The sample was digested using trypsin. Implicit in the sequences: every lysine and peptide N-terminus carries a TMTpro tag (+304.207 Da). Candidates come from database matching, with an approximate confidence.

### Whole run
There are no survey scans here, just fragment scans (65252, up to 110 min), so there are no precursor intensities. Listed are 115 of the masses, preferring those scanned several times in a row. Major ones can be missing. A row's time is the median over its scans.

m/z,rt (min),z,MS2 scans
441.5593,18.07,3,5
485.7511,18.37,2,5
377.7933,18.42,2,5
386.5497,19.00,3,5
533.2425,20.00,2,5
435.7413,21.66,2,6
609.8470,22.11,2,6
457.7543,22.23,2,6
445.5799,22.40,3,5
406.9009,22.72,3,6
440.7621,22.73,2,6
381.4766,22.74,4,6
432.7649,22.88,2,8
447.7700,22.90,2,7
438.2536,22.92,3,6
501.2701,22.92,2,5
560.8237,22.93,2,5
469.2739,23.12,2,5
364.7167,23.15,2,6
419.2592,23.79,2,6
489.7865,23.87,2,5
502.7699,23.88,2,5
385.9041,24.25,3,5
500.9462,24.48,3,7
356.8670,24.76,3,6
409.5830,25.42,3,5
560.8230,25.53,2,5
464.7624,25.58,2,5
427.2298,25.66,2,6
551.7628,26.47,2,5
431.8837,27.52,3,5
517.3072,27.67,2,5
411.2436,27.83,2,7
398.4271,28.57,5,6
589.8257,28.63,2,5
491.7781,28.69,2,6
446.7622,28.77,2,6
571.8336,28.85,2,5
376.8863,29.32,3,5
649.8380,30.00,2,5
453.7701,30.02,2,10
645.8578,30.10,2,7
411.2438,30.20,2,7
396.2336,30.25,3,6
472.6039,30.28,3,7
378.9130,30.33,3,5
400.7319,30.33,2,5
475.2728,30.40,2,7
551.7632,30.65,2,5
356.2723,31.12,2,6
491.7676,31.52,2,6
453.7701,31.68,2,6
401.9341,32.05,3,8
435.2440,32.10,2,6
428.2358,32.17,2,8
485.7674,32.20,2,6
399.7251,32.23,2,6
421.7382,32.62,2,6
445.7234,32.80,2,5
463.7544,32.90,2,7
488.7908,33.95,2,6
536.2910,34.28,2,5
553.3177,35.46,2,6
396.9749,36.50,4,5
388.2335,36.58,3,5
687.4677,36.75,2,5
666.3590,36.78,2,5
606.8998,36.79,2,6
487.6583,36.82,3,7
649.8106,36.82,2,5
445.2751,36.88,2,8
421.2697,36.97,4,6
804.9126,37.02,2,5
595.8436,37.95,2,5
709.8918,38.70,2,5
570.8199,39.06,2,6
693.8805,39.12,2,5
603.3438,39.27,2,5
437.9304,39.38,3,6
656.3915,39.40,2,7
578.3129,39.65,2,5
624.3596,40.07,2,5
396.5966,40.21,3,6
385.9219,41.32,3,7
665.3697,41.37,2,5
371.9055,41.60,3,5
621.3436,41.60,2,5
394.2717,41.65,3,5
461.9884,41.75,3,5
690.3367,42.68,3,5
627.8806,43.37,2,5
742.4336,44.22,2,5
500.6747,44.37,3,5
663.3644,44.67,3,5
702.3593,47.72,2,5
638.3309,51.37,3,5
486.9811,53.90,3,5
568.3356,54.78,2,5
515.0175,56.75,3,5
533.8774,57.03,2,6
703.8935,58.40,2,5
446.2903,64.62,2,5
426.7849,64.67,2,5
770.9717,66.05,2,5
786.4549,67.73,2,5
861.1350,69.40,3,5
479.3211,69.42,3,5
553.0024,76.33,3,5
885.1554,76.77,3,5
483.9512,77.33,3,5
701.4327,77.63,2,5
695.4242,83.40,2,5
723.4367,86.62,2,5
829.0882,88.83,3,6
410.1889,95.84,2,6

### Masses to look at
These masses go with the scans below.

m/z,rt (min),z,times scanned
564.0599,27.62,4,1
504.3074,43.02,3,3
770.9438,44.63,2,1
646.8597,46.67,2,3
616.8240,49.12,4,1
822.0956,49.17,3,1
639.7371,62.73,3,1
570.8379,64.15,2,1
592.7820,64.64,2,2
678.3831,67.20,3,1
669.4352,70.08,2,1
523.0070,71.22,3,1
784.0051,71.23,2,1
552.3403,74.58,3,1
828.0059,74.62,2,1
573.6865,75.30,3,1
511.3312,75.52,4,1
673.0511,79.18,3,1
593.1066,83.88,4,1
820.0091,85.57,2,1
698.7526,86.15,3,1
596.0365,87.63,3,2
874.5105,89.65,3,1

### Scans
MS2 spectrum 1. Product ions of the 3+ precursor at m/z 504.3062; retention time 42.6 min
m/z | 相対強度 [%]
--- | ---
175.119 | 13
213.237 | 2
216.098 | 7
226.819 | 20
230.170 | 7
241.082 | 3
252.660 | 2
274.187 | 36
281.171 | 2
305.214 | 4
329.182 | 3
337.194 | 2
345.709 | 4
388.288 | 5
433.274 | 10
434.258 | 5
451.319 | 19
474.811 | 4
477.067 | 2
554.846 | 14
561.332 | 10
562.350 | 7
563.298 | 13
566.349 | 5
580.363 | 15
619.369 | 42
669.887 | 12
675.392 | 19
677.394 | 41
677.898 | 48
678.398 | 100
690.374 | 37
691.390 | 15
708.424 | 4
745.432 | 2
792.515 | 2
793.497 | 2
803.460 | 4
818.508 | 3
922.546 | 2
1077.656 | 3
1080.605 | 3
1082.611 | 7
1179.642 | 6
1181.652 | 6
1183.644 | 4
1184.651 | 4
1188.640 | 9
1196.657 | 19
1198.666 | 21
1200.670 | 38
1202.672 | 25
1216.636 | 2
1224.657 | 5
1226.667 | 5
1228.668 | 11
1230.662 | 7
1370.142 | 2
Putative peptide: EEIKEVR
Assignment confidence: probable, 95%
Alternatives: -
Fragment annotation:
619.369	b5²⁺
274.187	y2
554.846	b4²⁺
563.298	b2
175.119	y1
434.258	b1
474.811	y5²⁺
305.214	cleaved tag
1077.656	y6
818.508	y4-NH3
Probably co-isolated: QAGELQEK, charge 3, m/z 504.30; its peaks: y1 451.319, b3 561.332, y2 580.363, b4 690.374, y3 708.424, b5 803.460

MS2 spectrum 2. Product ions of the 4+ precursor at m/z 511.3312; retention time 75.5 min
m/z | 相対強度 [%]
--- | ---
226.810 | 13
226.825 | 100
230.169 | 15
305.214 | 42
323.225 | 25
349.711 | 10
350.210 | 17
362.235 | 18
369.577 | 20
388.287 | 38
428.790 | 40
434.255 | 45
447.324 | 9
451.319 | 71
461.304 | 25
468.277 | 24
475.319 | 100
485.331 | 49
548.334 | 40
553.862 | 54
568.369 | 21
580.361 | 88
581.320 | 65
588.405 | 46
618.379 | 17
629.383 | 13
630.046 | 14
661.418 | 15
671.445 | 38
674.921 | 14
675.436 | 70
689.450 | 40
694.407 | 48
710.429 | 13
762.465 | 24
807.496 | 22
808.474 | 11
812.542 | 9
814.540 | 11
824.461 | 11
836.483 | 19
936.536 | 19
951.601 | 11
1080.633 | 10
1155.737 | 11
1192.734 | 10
Putative peptide: GLITIKDIEK
Assignment confidence: secure, 99%
Alternatives: -
Fragment annotation:
475.319	b2
580.361	y2
451.319	y1
675.436	b7²⁺
588.405	b3
305.214	cleaved tag
689.450	b4
671.445	b4-H2O
762.465	internal TIKD
362.235	b1
661.418	internal IKD
808.474	y4
447.324	a2

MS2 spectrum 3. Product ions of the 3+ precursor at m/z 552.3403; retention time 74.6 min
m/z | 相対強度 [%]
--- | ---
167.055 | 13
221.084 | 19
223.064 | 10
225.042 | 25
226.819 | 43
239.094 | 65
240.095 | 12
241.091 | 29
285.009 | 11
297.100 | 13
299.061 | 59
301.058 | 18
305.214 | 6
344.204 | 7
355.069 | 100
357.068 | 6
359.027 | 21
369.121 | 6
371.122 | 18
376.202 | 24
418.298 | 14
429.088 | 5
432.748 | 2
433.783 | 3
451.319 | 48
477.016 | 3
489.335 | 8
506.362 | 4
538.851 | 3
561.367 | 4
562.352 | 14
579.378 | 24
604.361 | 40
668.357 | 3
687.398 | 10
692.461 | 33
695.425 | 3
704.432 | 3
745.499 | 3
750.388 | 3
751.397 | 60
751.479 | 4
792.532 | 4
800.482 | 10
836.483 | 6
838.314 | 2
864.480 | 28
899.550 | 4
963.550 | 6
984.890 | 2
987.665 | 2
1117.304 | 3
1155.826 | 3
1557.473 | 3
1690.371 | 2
Putative peptide: LADM(ox)LVLQK
Assignment confidence: secure, 99%
Alternatives: -
Fragment annotation:
751.397	b4
451.319	y1
604.361	b3
692.461	y3
864.480	b5
579.378	y2
562.352	y2-NH3
418.298	b1
800.482	b5-CH4SO
687.398	b4-CH4SO
489.335	b2
305.214	cleaved tag
963.550	b6
836.483	a5
561.367	y2-H2O
899.550	b6-CH4SO

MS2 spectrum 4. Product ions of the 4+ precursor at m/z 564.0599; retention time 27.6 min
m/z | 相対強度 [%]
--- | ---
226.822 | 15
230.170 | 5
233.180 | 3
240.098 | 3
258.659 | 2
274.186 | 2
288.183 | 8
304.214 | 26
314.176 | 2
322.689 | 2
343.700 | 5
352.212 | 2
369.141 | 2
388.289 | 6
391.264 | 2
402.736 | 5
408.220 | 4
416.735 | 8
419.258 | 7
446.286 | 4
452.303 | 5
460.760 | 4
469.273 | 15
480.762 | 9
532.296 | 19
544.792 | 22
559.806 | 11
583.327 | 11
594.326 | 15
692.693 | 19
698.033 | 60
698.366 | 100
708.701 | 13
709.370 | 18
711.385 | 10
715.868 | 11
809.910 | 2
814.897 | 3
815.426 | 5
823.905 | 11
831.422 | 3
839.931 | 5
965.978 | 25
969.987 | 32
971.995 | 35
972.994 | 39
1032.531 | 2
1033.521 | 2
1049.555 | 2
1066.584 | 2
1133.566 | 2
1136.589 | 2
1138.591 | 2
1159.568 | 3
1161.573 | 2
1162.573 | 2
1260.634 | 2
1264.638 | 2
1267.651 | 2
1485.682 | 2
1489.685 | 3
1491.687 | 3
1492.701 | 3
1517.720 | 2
Putative peptide: NRQEQQVENSEKR
Assignment confidence: secure, 99%
Alternatives: -
Fragment annotation:
304.214	y2²⁺
544.792	b6²⁺
469.273	y5²⁺
594.326	b7²⁺
559.806	prec-NH3⁴⁺
823.905	b11²⁺
583.327	y7²⁺
715.868	b9²⁺
711.385	y9²⁺
480.762	b5²⁺
288.183	b2²⁺
416.735	b4²⁺
419.258	b1
343.700	b3-NH3²⁺
815.426	b4-NH3
839.931	y11²⁺
408.220	b4-NH3²⁺
460.760	y5-NH3²⁺
831.422	y11-NH3²⁺
814.897	b11-H2O²⁺
1066.584	y6
352.212	b3²⁺
391.264	a1
1049.555	y6-NH3

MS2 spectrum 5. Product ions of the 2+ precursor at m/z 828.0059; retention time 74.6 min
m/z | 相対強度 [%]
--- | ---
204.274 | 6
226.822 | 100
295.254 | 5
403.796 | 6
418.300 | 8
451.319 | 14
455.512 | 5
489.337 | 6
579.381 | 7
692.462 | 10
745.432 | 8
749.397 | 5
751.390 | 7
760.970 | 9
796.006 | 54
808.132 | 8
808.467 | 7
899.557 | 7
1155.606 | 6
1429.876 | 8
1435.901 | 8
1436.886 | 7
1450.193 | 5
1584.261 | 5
The same neutral mass as scan 3, at another charge and at about the same time. The peaks in common include scan 3's b1, b2, b4, y1, y2 and y3.
Putative peptide: LADM(ox)LVLQK
Assignment confidence: secure, 99%
Alternatives: -
Fragment annotation:
796.006	prec-CH4SO²⁺
451.319	y1
692.462	y3
418.300	b1
751.390	b4
579.381	y2
899.557	b6-CH4SO
489.337	b2

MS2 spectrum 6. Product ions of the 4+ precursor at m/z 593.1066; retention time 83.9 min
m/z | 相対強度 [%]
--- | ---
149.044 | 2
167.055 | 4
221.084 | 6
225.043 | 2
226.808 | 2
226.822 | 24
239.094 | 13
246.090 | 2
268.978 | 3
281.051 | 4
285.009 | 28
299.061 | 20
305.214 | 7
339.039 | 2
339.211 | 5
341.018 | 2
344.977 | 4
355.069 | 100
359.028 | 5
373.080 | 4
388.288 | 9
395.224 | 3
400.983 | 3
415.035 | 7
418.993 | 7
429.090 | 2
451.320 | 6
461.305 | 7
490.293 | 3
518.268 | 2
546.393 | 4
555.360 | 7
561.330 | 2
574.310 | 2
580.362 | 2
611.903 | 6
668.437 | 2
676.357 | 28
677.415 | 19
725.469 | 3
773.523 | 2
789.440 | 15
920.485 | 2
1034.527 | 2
Putative peptide: NAADIMNLLKPEK
Assignment confidence: secure, 99%
Alternatives: -
Fragment annotation:
676.357	b4
677.415	y3
789.440	b5
555.360	y4²⁺
305.214	cleaved tag
451.320	y1
611.903	y5²⁺
339.211	y3²⁺
725.469	y7²⁺
490.293	b2
580.362	y2
920.485	b6
561.330	b3
773.523	internal NLLK
1034.527	b7
668.437	y6²⁺

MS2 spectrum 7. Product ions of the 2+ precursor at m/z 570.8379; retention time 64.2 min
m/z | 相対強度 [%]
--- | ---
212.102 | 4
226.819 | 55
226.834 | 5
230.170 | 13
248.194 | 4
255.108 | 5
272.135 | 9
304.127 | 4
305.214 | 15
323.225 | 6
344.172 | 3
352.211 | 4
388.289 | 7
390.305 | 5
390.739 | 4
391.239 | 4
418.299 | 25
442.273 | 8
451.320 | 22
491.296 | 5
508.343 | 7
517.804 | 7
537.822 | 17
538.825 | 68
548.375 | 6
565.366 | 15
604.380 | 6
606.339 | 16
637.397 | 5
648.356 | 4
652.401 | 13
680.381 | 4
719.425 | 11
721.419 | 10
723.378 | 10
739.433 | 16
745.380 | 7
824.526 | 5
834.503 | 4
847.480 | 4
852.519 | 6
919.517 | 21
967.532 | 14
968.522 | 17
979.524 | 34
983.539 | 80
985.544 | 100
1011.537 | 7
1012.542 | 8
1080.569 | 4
Putative peptide: LFSSINR
Assignment confidence: favoured, 70%
Alternatives: -
Fragment annotation:
418.299	b1
739.433	b4
565.366	b2
305.214	cleaved tag
652.401	b3
721.419	b4-H2O
723.378	y6
272.135	y2-NH3
852.519	b5
390.305	a1
824.526	a5
834.503	b5-H2O

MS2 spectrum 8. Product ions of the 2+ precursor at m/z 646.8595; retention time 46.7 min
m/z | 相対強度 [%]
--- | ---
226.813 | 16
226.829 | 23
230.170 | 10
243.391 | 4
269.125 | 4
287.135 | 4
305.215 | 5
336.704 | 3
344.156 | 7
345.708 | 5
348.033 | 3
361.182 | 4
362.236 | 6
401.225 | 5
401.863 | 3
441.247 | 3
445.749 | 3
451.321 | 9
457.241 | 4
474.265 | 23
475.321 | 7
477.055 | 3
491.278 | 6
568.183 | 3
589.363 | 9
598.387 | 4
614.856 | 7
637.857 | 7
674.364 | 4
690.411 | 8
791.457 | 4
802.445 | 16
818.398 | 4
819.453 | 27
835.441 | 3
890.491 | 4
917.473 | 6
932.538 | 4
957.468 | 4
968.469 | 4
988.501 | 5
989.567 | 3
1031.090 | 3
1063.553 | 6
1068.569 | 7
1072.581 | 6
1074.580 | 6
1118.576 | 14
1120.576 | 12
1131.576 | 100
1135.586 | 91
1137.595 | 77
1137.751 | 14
Putative peptide: GLNTEIGER
Assignment confidence: secure, 99%
Alternatives: -
Fragment annotation:
819.453	b5
474.265	y4
589.363	b3
690.411	b4
475.321	b2
637.857	prec-H2O²⁺
344.156	y3-NH3
362.236	b1
305.215	cleaved tag
932.538	b6
287.135	y2-NH3
457.241	y4-NH3
818.398	y7
791.457	a5
361.182	y3
989.567	b7

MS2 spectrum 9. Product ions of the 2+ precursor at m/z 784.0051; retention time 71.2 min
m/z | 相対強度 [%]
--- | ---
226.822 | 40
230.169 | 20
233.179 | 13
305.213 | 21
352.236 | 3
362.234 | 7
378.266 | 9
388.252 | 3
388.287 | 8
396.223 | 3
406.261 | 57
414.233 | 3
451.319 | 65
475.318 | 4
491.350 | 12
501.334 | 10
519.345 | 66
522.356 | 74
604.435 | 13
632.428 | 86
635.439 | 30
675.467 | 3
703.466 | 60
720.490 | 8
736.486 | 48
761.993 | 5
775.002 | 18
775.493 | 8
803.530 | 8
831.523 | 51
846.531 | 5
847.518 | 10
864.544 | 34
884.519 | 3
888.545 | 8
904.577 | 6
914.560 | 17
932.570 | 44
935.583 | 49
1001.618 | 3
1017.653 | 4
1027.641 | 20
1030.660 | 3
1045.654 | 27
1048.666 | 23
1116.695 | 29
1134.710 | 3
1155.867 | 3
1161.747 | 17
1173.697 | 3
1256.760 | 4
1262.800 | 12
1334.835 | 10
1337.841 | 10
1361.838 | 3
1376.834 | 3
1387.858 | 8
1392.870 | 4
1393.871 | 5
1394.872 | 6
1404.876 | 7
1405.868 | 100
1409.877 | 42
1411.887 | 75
Putative peptide: TLLAQTIAK
Assignment confidence: secure, 99%
Alternatives: -
Fragment annotation:
632.428	b3
522.356	y2
519.345	b2
451.319	y1
703.466	b4
406.261	b1
831.523	b5
935.583	y6
736.486	y4
932.570	b6
864.544	y5
635.439	y3
1116.695	b8
1045.654	b7
1048.666	y7
305.213	cleaved tag
1027.641	b7-H2O
775.002	prec-H2O²⁺
914.560	b6-H2O
1161.747	y8
604.435	a3
491.350	a2
847.518	y5-NH3
501.334	b2-H2O
378.266	a1
803.530	a5
775.493	prec-NH3²⁺
904.577	a6
846.531	y5-H2O
1017.653	a7
1030.660	y7-H2O
414.233	internal LAQT
675.467	a4

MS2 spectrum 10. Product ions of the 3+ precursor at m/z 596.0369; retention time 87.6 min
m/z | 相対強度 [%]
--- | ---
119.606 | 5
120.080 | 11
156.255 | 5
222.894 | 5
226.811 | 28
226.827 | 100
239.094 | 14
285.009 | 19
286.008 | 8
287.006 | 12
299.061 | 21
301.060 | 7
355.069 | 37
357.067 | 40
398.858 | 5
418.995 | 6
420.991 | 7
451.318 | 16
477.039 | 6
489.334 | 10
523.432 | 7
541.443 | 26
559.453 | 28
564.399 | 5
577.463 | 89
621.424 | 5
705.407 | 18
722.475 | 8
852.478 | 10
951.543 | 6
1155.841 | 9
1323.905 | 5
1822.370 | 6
Putative peptide: ALSEFVLTGIK
Assignment confidence: secure, 99%
Alternatives: -
Fragment annotation:
705.407	b4
451.318	y1
120.080	imm F
852.478	b5
489.334	b2
722.475	y4
951.543	b6
564.399	y2
621.424	y3

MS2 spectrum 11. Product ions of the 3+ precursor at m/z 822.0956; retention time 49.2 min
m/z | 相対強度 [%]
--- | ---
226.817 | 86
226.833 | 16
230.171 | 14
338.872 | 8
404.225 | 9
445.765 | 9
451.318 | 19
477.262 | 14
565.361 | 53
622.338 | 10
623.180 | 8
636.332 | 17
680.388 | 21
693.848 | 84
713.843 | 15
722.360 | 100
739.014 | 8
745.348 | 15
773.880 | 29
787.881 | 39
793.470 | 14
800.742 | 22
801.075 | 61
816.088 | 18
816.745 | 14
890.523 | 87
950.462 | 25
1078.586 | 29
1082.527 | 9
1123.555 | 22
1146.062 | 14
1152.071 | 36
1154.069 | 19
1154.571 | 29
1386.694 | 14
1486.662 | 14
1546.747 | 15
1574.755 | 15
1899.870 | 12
Putative peptide: GDRTEIGTHDGMPLDNK
Assignment confidence: secure, 99%
Alternatives: -
Fragment annotation:
722.360	b11²⁺
890.523	y5
693.848	b10²⁺
565.361	y2
787.881	b12²⁺
1078.586	y7
950.462	b15²⁺
680.388	y3
451.318	y1
816.088	prec-H2O³⁺
636.332	b9²⁺
713.843	b11-NH3²⁺
1574.755	b12
1546.747	a12
477.262	b2
1386.694	b10
793.470	y4
445.765	y5²⁺

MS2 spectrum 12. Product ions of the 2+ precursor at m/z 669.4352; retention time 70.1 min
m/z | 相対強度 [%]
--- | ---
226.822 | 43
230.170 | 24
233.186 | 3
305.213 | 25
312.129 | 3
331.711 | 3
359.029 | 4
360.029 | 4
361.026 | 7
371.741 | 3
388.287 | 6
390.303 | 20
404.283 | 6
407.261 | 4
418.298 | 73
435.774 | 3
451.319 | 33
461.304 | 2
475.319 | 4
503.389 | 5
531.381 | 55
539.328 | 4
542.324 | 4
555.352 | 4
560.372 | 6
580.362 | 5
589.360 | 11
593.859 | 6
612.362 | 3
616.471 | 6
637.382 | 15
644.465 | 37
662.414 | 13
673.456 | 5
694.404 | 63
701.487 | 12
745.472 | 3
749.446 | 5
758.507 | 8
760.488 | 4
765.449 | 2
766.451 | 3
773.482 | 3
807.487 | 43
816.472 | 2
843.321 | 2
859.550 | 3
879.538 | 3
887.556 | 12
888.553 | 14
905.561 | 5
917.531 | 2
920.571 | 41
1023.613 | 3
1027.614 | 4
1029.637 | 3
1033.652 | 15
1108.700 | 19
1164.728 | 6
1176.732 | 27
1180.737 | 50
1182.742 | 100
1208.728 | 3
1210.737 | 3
Putative peptide: LLLGGEK
Assignment confidence: secure, 99%
Alternatives: -
Fragment annotation:
418.298	b1
694.404	y4
531.381	b2
807.487	y5
920.571	y6
644.465	b3
451.319	y1
305.213	cleaved tag
390.303	a1
637.382	y3
701.487	b4
887.556	b6
758.507	b5
616.471	a3
503.389	a2
580.362	y2
859.550	a6

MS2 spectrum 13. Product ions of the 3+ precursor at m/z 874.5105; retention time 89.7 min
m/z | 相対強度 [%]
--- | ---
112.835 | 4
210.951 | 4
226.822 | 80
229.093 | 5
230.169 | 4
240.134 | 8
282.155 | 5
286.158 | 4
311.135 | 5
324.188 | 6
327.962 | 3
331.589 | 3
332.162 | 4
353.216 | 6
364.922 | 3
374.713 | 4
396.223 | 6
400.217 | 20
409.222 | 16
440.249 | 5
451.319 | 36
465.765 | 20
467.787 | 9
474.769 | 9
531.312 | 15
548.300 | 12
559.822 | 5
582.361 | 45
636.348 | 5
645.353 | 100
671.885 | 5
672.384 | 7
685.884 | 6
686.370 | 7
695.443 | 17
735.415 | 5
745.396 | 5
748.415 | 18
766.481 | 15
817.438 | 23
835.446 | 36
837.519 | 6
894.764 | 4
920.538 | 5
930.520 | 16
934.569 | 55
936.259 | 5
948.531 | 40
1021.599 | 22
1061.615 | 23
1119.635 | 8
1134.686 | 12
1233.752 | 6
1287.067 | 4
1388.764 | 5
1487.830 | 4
Putative peptide: ENVTSIIGNGVVLSPAALMK
Assignment confidence: secure, 99%
Alternatives: -
Fragment annotation:
934.569	y6
582.361	y2
948.531	b6
451.319	y1
835.446	b5
817.438	b5-H2O
1061.615	b7
1021.599	y7
748.415	b4
695.443	y3
930.520	b6-H2O
766.481	y4
1134.686	y8
548.300	b2
467.787	y6²⁺
240.134	internal PAA
837.519	y5
1233.752	y9
353.216	internal PAAL
229.093	internal GNG
920.538	a6
1388.764	b11
1487.830	b12

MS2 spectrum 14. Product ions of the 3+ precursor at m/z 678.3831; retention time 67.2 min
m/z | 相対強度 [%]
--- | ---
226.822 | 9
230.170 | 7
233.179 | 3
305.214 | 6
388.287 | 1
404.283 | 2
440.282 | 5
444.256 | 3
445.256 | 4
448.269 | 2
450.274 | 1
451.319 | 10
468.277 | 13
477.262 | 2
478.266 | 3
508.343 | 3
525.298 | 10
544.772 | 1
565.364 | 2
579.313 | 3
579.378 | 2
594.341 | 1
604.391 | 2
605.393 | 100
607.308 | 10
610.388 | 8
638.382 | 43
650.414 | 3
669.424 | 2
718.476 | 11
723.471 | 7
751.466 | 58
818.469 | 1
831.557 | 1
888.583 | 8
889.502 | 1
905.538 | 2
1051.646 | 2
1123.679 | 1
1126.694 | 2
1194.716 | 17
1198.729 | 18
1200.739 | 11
Putative peptide: VVNSNAM(ox)SFLAQK
Assignment confidence: probable, 90%
Alternatives: -
Fragment annotation:
451.319	y1
305.214	cleaved tag
650.414	y3
404.283	b1
579.378	y2
818.469	b5
889.502	b6
Probably co-isolated: YGLIPGK, charge 2, m/z 678.43; its peaks: y2 508.343, b2 525.298, y3 605.393, b3 638.382, y4 718.476, b4 751.466, y5 831.557, y6 888.583, b6 905.538

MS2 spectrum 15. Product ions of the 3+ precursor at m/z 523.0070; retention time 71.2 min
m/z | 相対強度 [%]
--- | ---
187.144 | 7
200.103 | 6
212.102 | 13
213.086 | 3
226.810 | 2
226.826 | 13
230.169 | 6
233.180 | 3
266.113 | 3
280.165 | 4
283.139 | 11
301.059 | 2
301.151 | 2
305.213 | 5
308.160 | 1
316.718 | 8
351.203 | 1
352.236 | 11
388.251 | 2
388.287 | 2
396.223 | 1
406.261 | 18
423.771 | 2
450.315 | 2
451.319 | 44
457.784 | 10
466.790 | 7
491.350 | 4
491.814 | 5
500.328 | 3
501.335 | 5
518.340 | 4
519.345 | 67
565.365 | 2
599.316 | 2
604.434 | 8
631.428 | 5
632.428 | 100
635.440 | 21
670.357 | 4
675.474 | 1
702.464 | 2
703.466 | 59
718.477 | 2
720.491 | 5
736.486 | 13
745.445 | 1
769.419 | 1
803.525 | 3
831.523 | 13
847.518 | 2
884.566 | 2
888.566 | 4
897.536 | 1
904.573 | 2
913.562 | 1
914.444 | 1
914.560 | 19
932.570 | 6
The same neutral mass as scan 9, at another charge and at about the same time. The peaks in common include that scan's b2, b3, b4, b5, b6, y1, y3 and y4.
Putative peptide: TLLAQTIAK
Assignment confidence: secure, 99%
Alternatives: -
Fragment annotation:
632.428	b3
519.345	b2
703.466	b4
451.319	y1
635.440	y3
914.560	b6-H2O
406.261	b1
831.523	b5
736.486	y4
283.139	internal AQT-H2O
604.434	a3
200.103	internal AQ
932.570	b6
305.213	cleaved tag
501.335	b2-H2O
491.350	a2
803.525	a5
301.151	internal AQT
423.771	y5-H2O²⁺
847.518	y5-NH3
718.477	y4-H2O
904.573	a6
675.474	a4

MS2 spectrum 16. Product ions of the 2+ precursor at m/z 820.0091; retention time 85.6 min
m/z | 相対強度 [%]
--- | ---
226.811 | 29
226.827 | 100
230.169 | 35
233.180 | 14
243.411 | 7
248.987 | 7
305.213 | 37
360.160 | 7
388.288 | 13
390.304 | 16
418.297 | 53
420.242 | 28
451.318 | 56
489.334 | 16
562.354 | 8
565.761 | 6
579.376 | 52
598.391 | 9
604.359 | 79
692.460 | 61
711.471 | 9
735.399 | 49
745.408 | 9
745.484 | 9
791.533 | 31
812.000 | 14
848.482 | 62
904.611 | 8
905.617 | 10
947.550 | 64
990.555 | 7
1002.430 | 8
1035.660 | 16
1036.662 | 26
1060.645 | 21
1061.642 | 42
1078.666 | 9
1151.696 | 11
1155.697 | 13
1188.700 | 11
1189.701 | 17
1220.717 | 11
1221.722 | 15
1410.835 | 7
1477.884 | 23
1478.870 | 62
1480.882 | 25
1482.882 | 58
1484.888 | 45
Compared with scan 5, this peptide measures about 15.99 Da lighter. Shared peaks include that scan's b1, b2, y1, y2 and y3. Shifted by that mass: that scan's b4 to 735.399.
Putative peptide: LADMLVLQK
Assignment confidence: secure, 99%
Alternatives: -
Fragment annotation:
604.359	b3
947.550	b6
848.482	b5
692.460	y3
451.318	y1
418.297	b1
579.376	y2
735.399	b4
305.213	cleaved tag
791.533	y4
1060.645	b7
390.304	a1
489.334	b2
1035.660	y6
1221.722	y8
1188.700	b8
562.354	y2-NH3
904.611	y5
360.160	internal DML

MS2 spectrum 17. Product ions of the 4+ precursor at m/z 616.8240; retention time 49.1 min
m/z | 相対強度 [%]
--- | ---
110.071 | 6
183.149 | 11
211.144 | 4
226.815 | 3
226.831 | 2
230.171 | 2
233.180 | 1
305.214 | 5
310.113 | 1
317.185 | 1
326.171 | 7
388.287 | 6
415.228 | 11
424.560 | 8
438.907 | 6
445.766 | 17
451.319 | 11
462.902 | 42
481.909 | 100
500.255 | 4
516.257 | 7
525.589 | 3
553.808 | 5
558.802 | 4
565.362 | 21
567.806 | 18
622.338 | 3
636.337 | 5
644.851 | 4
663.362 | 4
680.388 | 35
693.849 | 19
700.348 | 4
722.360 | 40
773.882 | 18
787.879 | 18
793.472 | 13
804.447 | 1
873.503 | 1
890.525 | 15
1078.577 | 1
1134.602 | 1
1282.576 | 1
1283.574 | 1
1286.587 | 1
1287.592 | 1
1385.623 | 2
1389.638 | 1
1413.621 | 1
Same neutral mass as scan 11, in a different charge state and at about the same time. The peaks in common include that scan's b12²⁺, y1, y2, y3, y4, y5, y5²⁺ and y7.
Putative peptide: GDRTEIGTHDGMPLDNK
Assignment confidence: secure, 99%
Alternatives: -
Fragment annotation:
481.909	b11³⁺
462.902	b10³⁺
722.360	b11²⁺
680.388	y3
565.362	y2
693.849	b10²⁺
567.806	b8²⁺
787.879	b12²⁺
445.766	y5²⁺
890.525	y5
793.472	y4
451.319	y1
183.149	internal PL-CO
424.560	b9³⁺
326.171	internal PLD
110.071	imm H
305.214	cleaved tag
636.337	b9²⁺
211.144	internal PL
558.802	b8-H2O²⁺
663.362	y3-NH3
525.589	b12³⁺
310.113	internal HDG
873.503	y5-NH3
317.185	b3²⁺
1134.602	b8
1078.577	y7

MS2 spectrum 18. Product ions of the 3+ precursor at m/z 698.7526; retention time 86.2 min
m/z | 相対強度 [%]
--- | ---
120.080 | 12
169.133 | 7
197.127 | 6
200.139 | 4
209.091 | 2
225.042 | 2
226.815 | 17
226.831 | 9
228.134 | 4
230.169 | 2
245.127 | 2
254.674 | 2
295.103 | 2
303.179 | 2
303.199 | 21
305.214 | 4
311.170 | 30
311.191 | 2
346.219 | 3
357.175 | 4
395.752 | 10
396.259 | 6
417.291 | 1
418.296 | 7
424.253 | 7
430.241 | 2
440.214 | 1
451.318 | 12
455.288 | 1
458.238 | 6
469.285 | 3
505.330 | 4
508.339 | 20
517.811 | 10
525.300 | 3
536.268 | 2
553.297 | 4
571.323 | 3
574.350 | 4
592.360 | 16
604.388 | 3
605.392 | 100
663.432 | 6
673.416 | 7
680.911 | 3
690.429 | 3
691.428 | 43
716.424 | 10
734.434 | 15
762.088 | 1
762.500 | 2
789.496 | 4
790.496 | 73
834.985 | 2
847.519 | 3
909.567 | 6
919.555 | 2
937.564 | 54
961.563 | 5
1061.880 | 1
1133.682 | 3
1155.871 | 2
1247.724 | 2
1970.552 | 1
Putative peptide: LSSVVFPVNIEPGK
Assignment confidence: secure, 99%
Alternatives: -
Fragment annotation:
605.392	y3
790.496	b5
937.564	b6
691.428	b4
311.170	internal PVN
303.199	y3²⁺
508.339	y2
592.360	b3
734.434	y4
451.318	y1
120.080	imm F
716.424	y4-H2O
424.253	internal PVNI
169.133	internal PV-CO
418.296	b1
673.416	b4-H2O
909.567	a6
197.127	internal PV
458.238	internal FPVN
663.432	a4
961.563	y6
228.134	internal NI
574.350	b3-H2O
305.214	cleaved tag
200.139	internal NI-CO
553.297	internal PVNIE
505.330	b2
357.175	internal NIE
1133.682	b8
847.519	y5
762.500	a5
245.127	internal FP
254.674	y2²⁺
1247.724	b9
919.555	b6-H2O

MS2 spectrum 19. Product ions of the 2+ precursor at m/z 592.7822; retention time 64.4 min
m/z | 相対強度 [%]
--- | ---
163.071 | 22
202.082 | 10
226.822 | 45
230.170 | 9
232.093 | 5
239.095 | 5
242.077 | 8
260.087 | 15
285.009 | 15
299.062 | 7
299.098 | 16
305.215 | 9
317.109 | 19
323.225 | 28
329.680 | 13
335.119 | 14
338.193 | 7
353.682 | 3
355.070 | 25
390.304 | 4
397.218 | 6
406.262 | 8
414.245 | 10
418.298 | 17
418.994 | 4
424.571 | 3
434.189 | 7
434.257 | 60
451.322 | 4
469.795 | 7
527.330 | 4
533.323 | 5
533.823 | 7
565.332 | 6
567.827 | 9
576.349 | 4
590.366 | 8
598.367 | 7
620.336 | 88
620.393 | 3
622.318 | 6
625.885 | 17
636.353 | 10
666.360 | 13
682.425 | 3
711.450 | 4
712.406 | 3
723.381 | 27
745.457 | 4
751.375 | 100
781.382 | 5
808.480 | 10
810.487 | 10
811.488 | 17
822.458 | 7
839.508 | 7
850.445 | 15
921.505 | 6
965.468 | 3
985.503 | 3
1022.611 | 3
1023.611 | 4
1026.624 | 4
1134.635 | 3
Putative peptide: EWMVDGSG
Assignment confidence: secure, 98%
Alternatives: -
Fragment annotation:
751.375	b3
620.336	b2
434.257	b1
723.381	a3
163.071	y2
317.109	y4-H2O
850.445	b4
260.087	internal DGS
335.119	y4
202.082	y3-H2O
305.215	cleaved tag
242.077	internal DGS-H2O
406.262	a1
434.189	y5
965.468	b5

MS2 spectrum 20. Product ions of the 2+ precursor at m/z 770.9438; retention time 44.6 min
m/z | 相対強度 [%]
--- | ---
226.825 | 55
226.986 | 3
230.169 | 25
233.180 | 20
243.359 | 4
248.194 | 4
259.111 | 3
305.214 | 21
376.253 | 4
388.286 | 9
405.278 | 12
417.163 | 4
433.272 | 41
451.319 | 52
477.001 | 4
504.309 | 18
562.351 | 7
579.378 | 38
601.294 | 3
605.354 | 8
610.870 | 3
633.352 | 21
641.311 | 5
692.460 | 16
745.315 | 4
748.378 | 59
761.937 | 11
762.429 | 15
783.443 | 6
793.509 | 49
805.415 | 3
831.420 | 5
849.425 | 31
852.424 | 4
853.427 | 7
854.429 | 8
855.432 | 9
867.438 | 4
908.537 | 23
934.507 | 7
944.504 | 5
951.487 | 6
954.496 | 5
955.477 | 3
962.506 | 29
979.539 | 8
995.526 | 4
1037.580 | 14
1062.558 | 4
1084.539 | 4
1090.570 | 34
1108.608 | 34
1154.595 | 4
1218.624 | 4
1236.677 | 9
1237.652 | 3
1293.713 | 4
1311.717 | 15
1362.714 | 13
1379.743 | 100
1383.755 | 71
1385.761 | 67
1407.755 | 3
Putative peptide: QAEDTLQK
Assignment confidence: secure, 99%
Alternatives: -
Fragment annotation:
748.378	b4
451.319	y1
793.509	y4
433.272	b1
579.378	y2
1090.570	b7
1108.608	y7
849.425	b5
962.506	b6
908.537	y5
305.214	cleaved tag
633.352	b3
504.309	b2
692.460	y3
762.429	prec-NH3²⁺
1037.580	y6
405.278	a1
761.937	prec-H2O²⁺
605.354	a3
562.351	y2-NH3
831.420	b5-H2O
944.504	b6-H2O
417.163	internal AEDT

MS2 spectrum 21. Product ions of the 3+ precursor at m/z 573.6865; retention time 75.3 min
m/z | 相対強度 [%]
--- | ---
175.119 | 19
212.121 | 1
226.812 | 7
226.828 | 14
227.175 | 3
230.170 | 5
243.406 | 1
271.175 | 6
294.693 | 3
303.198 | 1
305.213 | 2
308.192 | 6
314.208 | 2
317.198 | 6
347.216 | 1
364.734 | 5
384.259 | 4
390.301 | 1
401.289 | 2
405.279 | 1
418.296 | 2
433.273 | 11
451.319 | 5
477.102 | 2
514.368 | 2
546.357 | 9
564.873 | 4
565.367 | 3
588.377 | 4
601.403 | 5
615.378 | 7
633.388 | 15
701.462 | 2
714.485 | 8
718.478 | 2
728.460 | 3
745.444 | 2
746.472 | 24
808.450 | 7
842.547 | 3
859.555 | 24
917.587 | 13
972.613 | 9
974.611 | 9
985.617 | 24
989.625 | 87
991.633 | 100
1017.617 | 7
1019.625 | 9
Putative peptide: LQFDPILHK
Assignment confidence: probable, 90%
Alternatives: -
Fragment annotation:
546.357	b2
808.450	b4
451.319	y1
588.377	y2
294.693	y2²⁺
418.296	b1
305.213	cleaved tag
701.462	y3
390.301	a1

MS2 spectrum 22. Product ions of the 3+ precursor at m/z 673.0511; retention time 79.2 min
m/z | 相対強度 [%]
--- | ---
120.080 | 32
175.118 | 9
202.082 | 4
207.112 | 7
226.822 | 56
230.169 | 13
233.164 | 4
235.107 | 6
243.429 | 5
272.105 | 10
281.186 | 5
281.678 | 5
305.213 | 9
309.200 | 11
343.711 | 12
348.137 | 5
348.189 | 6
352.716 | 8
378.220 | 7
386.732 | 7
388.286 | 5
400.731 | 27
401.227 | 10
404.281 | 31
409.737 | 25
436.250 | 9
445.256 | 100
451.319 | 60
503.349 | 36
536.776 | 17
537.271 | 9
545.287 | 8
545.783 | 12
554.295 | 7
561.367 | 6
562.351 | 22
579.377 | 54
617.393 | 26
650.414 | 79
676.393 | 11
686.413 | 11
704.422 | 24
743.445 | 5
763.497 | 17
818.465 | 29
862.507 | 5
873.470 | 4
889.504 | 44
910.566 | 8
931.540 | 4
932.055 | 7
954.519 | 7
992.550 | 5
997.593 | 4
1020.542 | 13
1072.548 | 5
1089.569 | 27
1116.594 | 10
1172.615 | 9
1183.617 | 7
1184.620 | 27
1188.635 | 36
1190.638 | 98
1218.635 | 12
Against scan 14, this peptide measures about 16.00 Da lighter. The peaks in common include scan 14's b1, b5, b6, y1, y2 and y3.
Putative peptide: VVNSNAMSFLAQK
Assignment confidence: secure, 99%
Alternatives: -
Fragment annotation:
650.414	y3
451.319	y1
579.377	y2
889.504	b6
503.349	b2
120.080	imm F
404.281	b1
818.465	b5
1089.569	b8-H2O
617.393	b3
704.422	b4
562.351	y2-NH3
763.497	y4
1020.542	b7
686.413	b4-H2O
305.213	cleaved tag
910.566	y5
207.112	internal SF-CO
561.367	y2-H2O
348.189	internal SFL
235.107	internal SF
281.678	y2-NH3²⁺
992.550	a7
202.082	internal NS
997.593	y6

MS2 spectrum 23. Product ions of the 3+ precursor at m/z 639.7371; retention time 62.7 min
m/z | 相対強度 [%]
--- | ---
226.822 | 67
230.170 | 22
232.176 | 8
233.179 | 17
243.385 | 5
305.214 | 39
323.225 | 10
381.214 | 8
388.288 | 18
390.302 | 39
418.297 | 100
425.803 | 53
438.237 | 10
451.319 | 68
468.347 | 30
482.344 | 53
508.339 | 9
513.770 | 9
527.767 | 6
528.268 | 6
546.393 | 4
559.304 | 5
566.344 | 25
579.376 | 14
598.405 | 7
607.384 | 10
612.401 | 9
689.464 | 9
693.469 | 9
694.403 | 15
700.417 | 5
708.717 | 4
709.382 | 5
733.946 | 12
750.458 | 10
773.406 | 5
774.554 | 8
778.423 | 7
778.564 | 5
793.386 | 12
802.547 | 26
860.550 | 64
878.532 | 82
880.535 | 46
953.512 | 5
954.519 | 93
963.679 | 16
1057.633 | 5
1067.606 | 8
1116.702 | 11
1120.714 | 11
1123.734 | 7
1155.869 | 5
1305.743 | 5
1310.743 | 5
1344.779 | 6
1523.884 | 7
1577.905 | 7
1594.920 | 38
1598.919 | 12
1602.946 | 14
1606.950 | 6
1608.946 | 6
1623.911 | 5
Putative peptide: IKIPYQDK
Assignment confidence: secure, 99%
Alternatives: -
Fragment annotation:
418.297	b1
954.519	y5
451.319	y1
482.344	b3²⁺
425.803	b2²⁺
305.214	cleaved tag
390.302	a1
566.344	y2
963.679	b3
694.403	y3
733.946	b7²⁺
750.458	y7²⁺
612.401	b5²⁺
1067.606	y6
546.393	internal KI

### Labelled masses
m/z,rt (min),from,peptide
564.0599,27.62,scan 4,NRQEQQVENSEKR
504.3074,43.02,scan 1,EEIKEVR
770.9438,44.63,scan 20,QAEDTLQK
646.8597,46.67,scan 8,GLNTEIGER
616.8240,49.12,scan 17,GDRTEIGTHDGMPLDNK
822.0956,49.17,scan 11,GDRTEIGTHDGMPLDNK
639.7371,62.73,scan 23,IKIPYQDK
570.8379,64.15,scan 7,LFSSINR (uncertain)
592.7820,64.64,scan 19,EWMVDGSG
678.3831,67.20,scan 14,VVNSNAM(ox)SFLAQK
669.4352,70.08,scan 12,LLLGGEK
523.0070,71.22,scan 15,TLLAQTIAK
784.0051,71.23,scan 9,TLLAQTIAK
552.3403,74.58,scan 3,LADM(ox)LVLQK
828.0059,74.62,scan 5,LADM(ox)LVLQK
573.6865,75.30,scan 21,LQFDPILHK
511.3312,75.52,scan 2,GLITIKDIEK
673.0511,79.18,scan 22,VVNSNAMSFLAQK
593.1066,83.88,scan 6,NAADIMNLLKPEK
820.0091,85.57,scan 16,LADMLVLQK
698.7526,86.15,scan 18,LSSVVFPVNIEPGK
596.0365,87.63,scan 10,ALSEFVLTGIK
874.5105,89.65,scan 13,ENVTSIIGNGVVLSPAALMK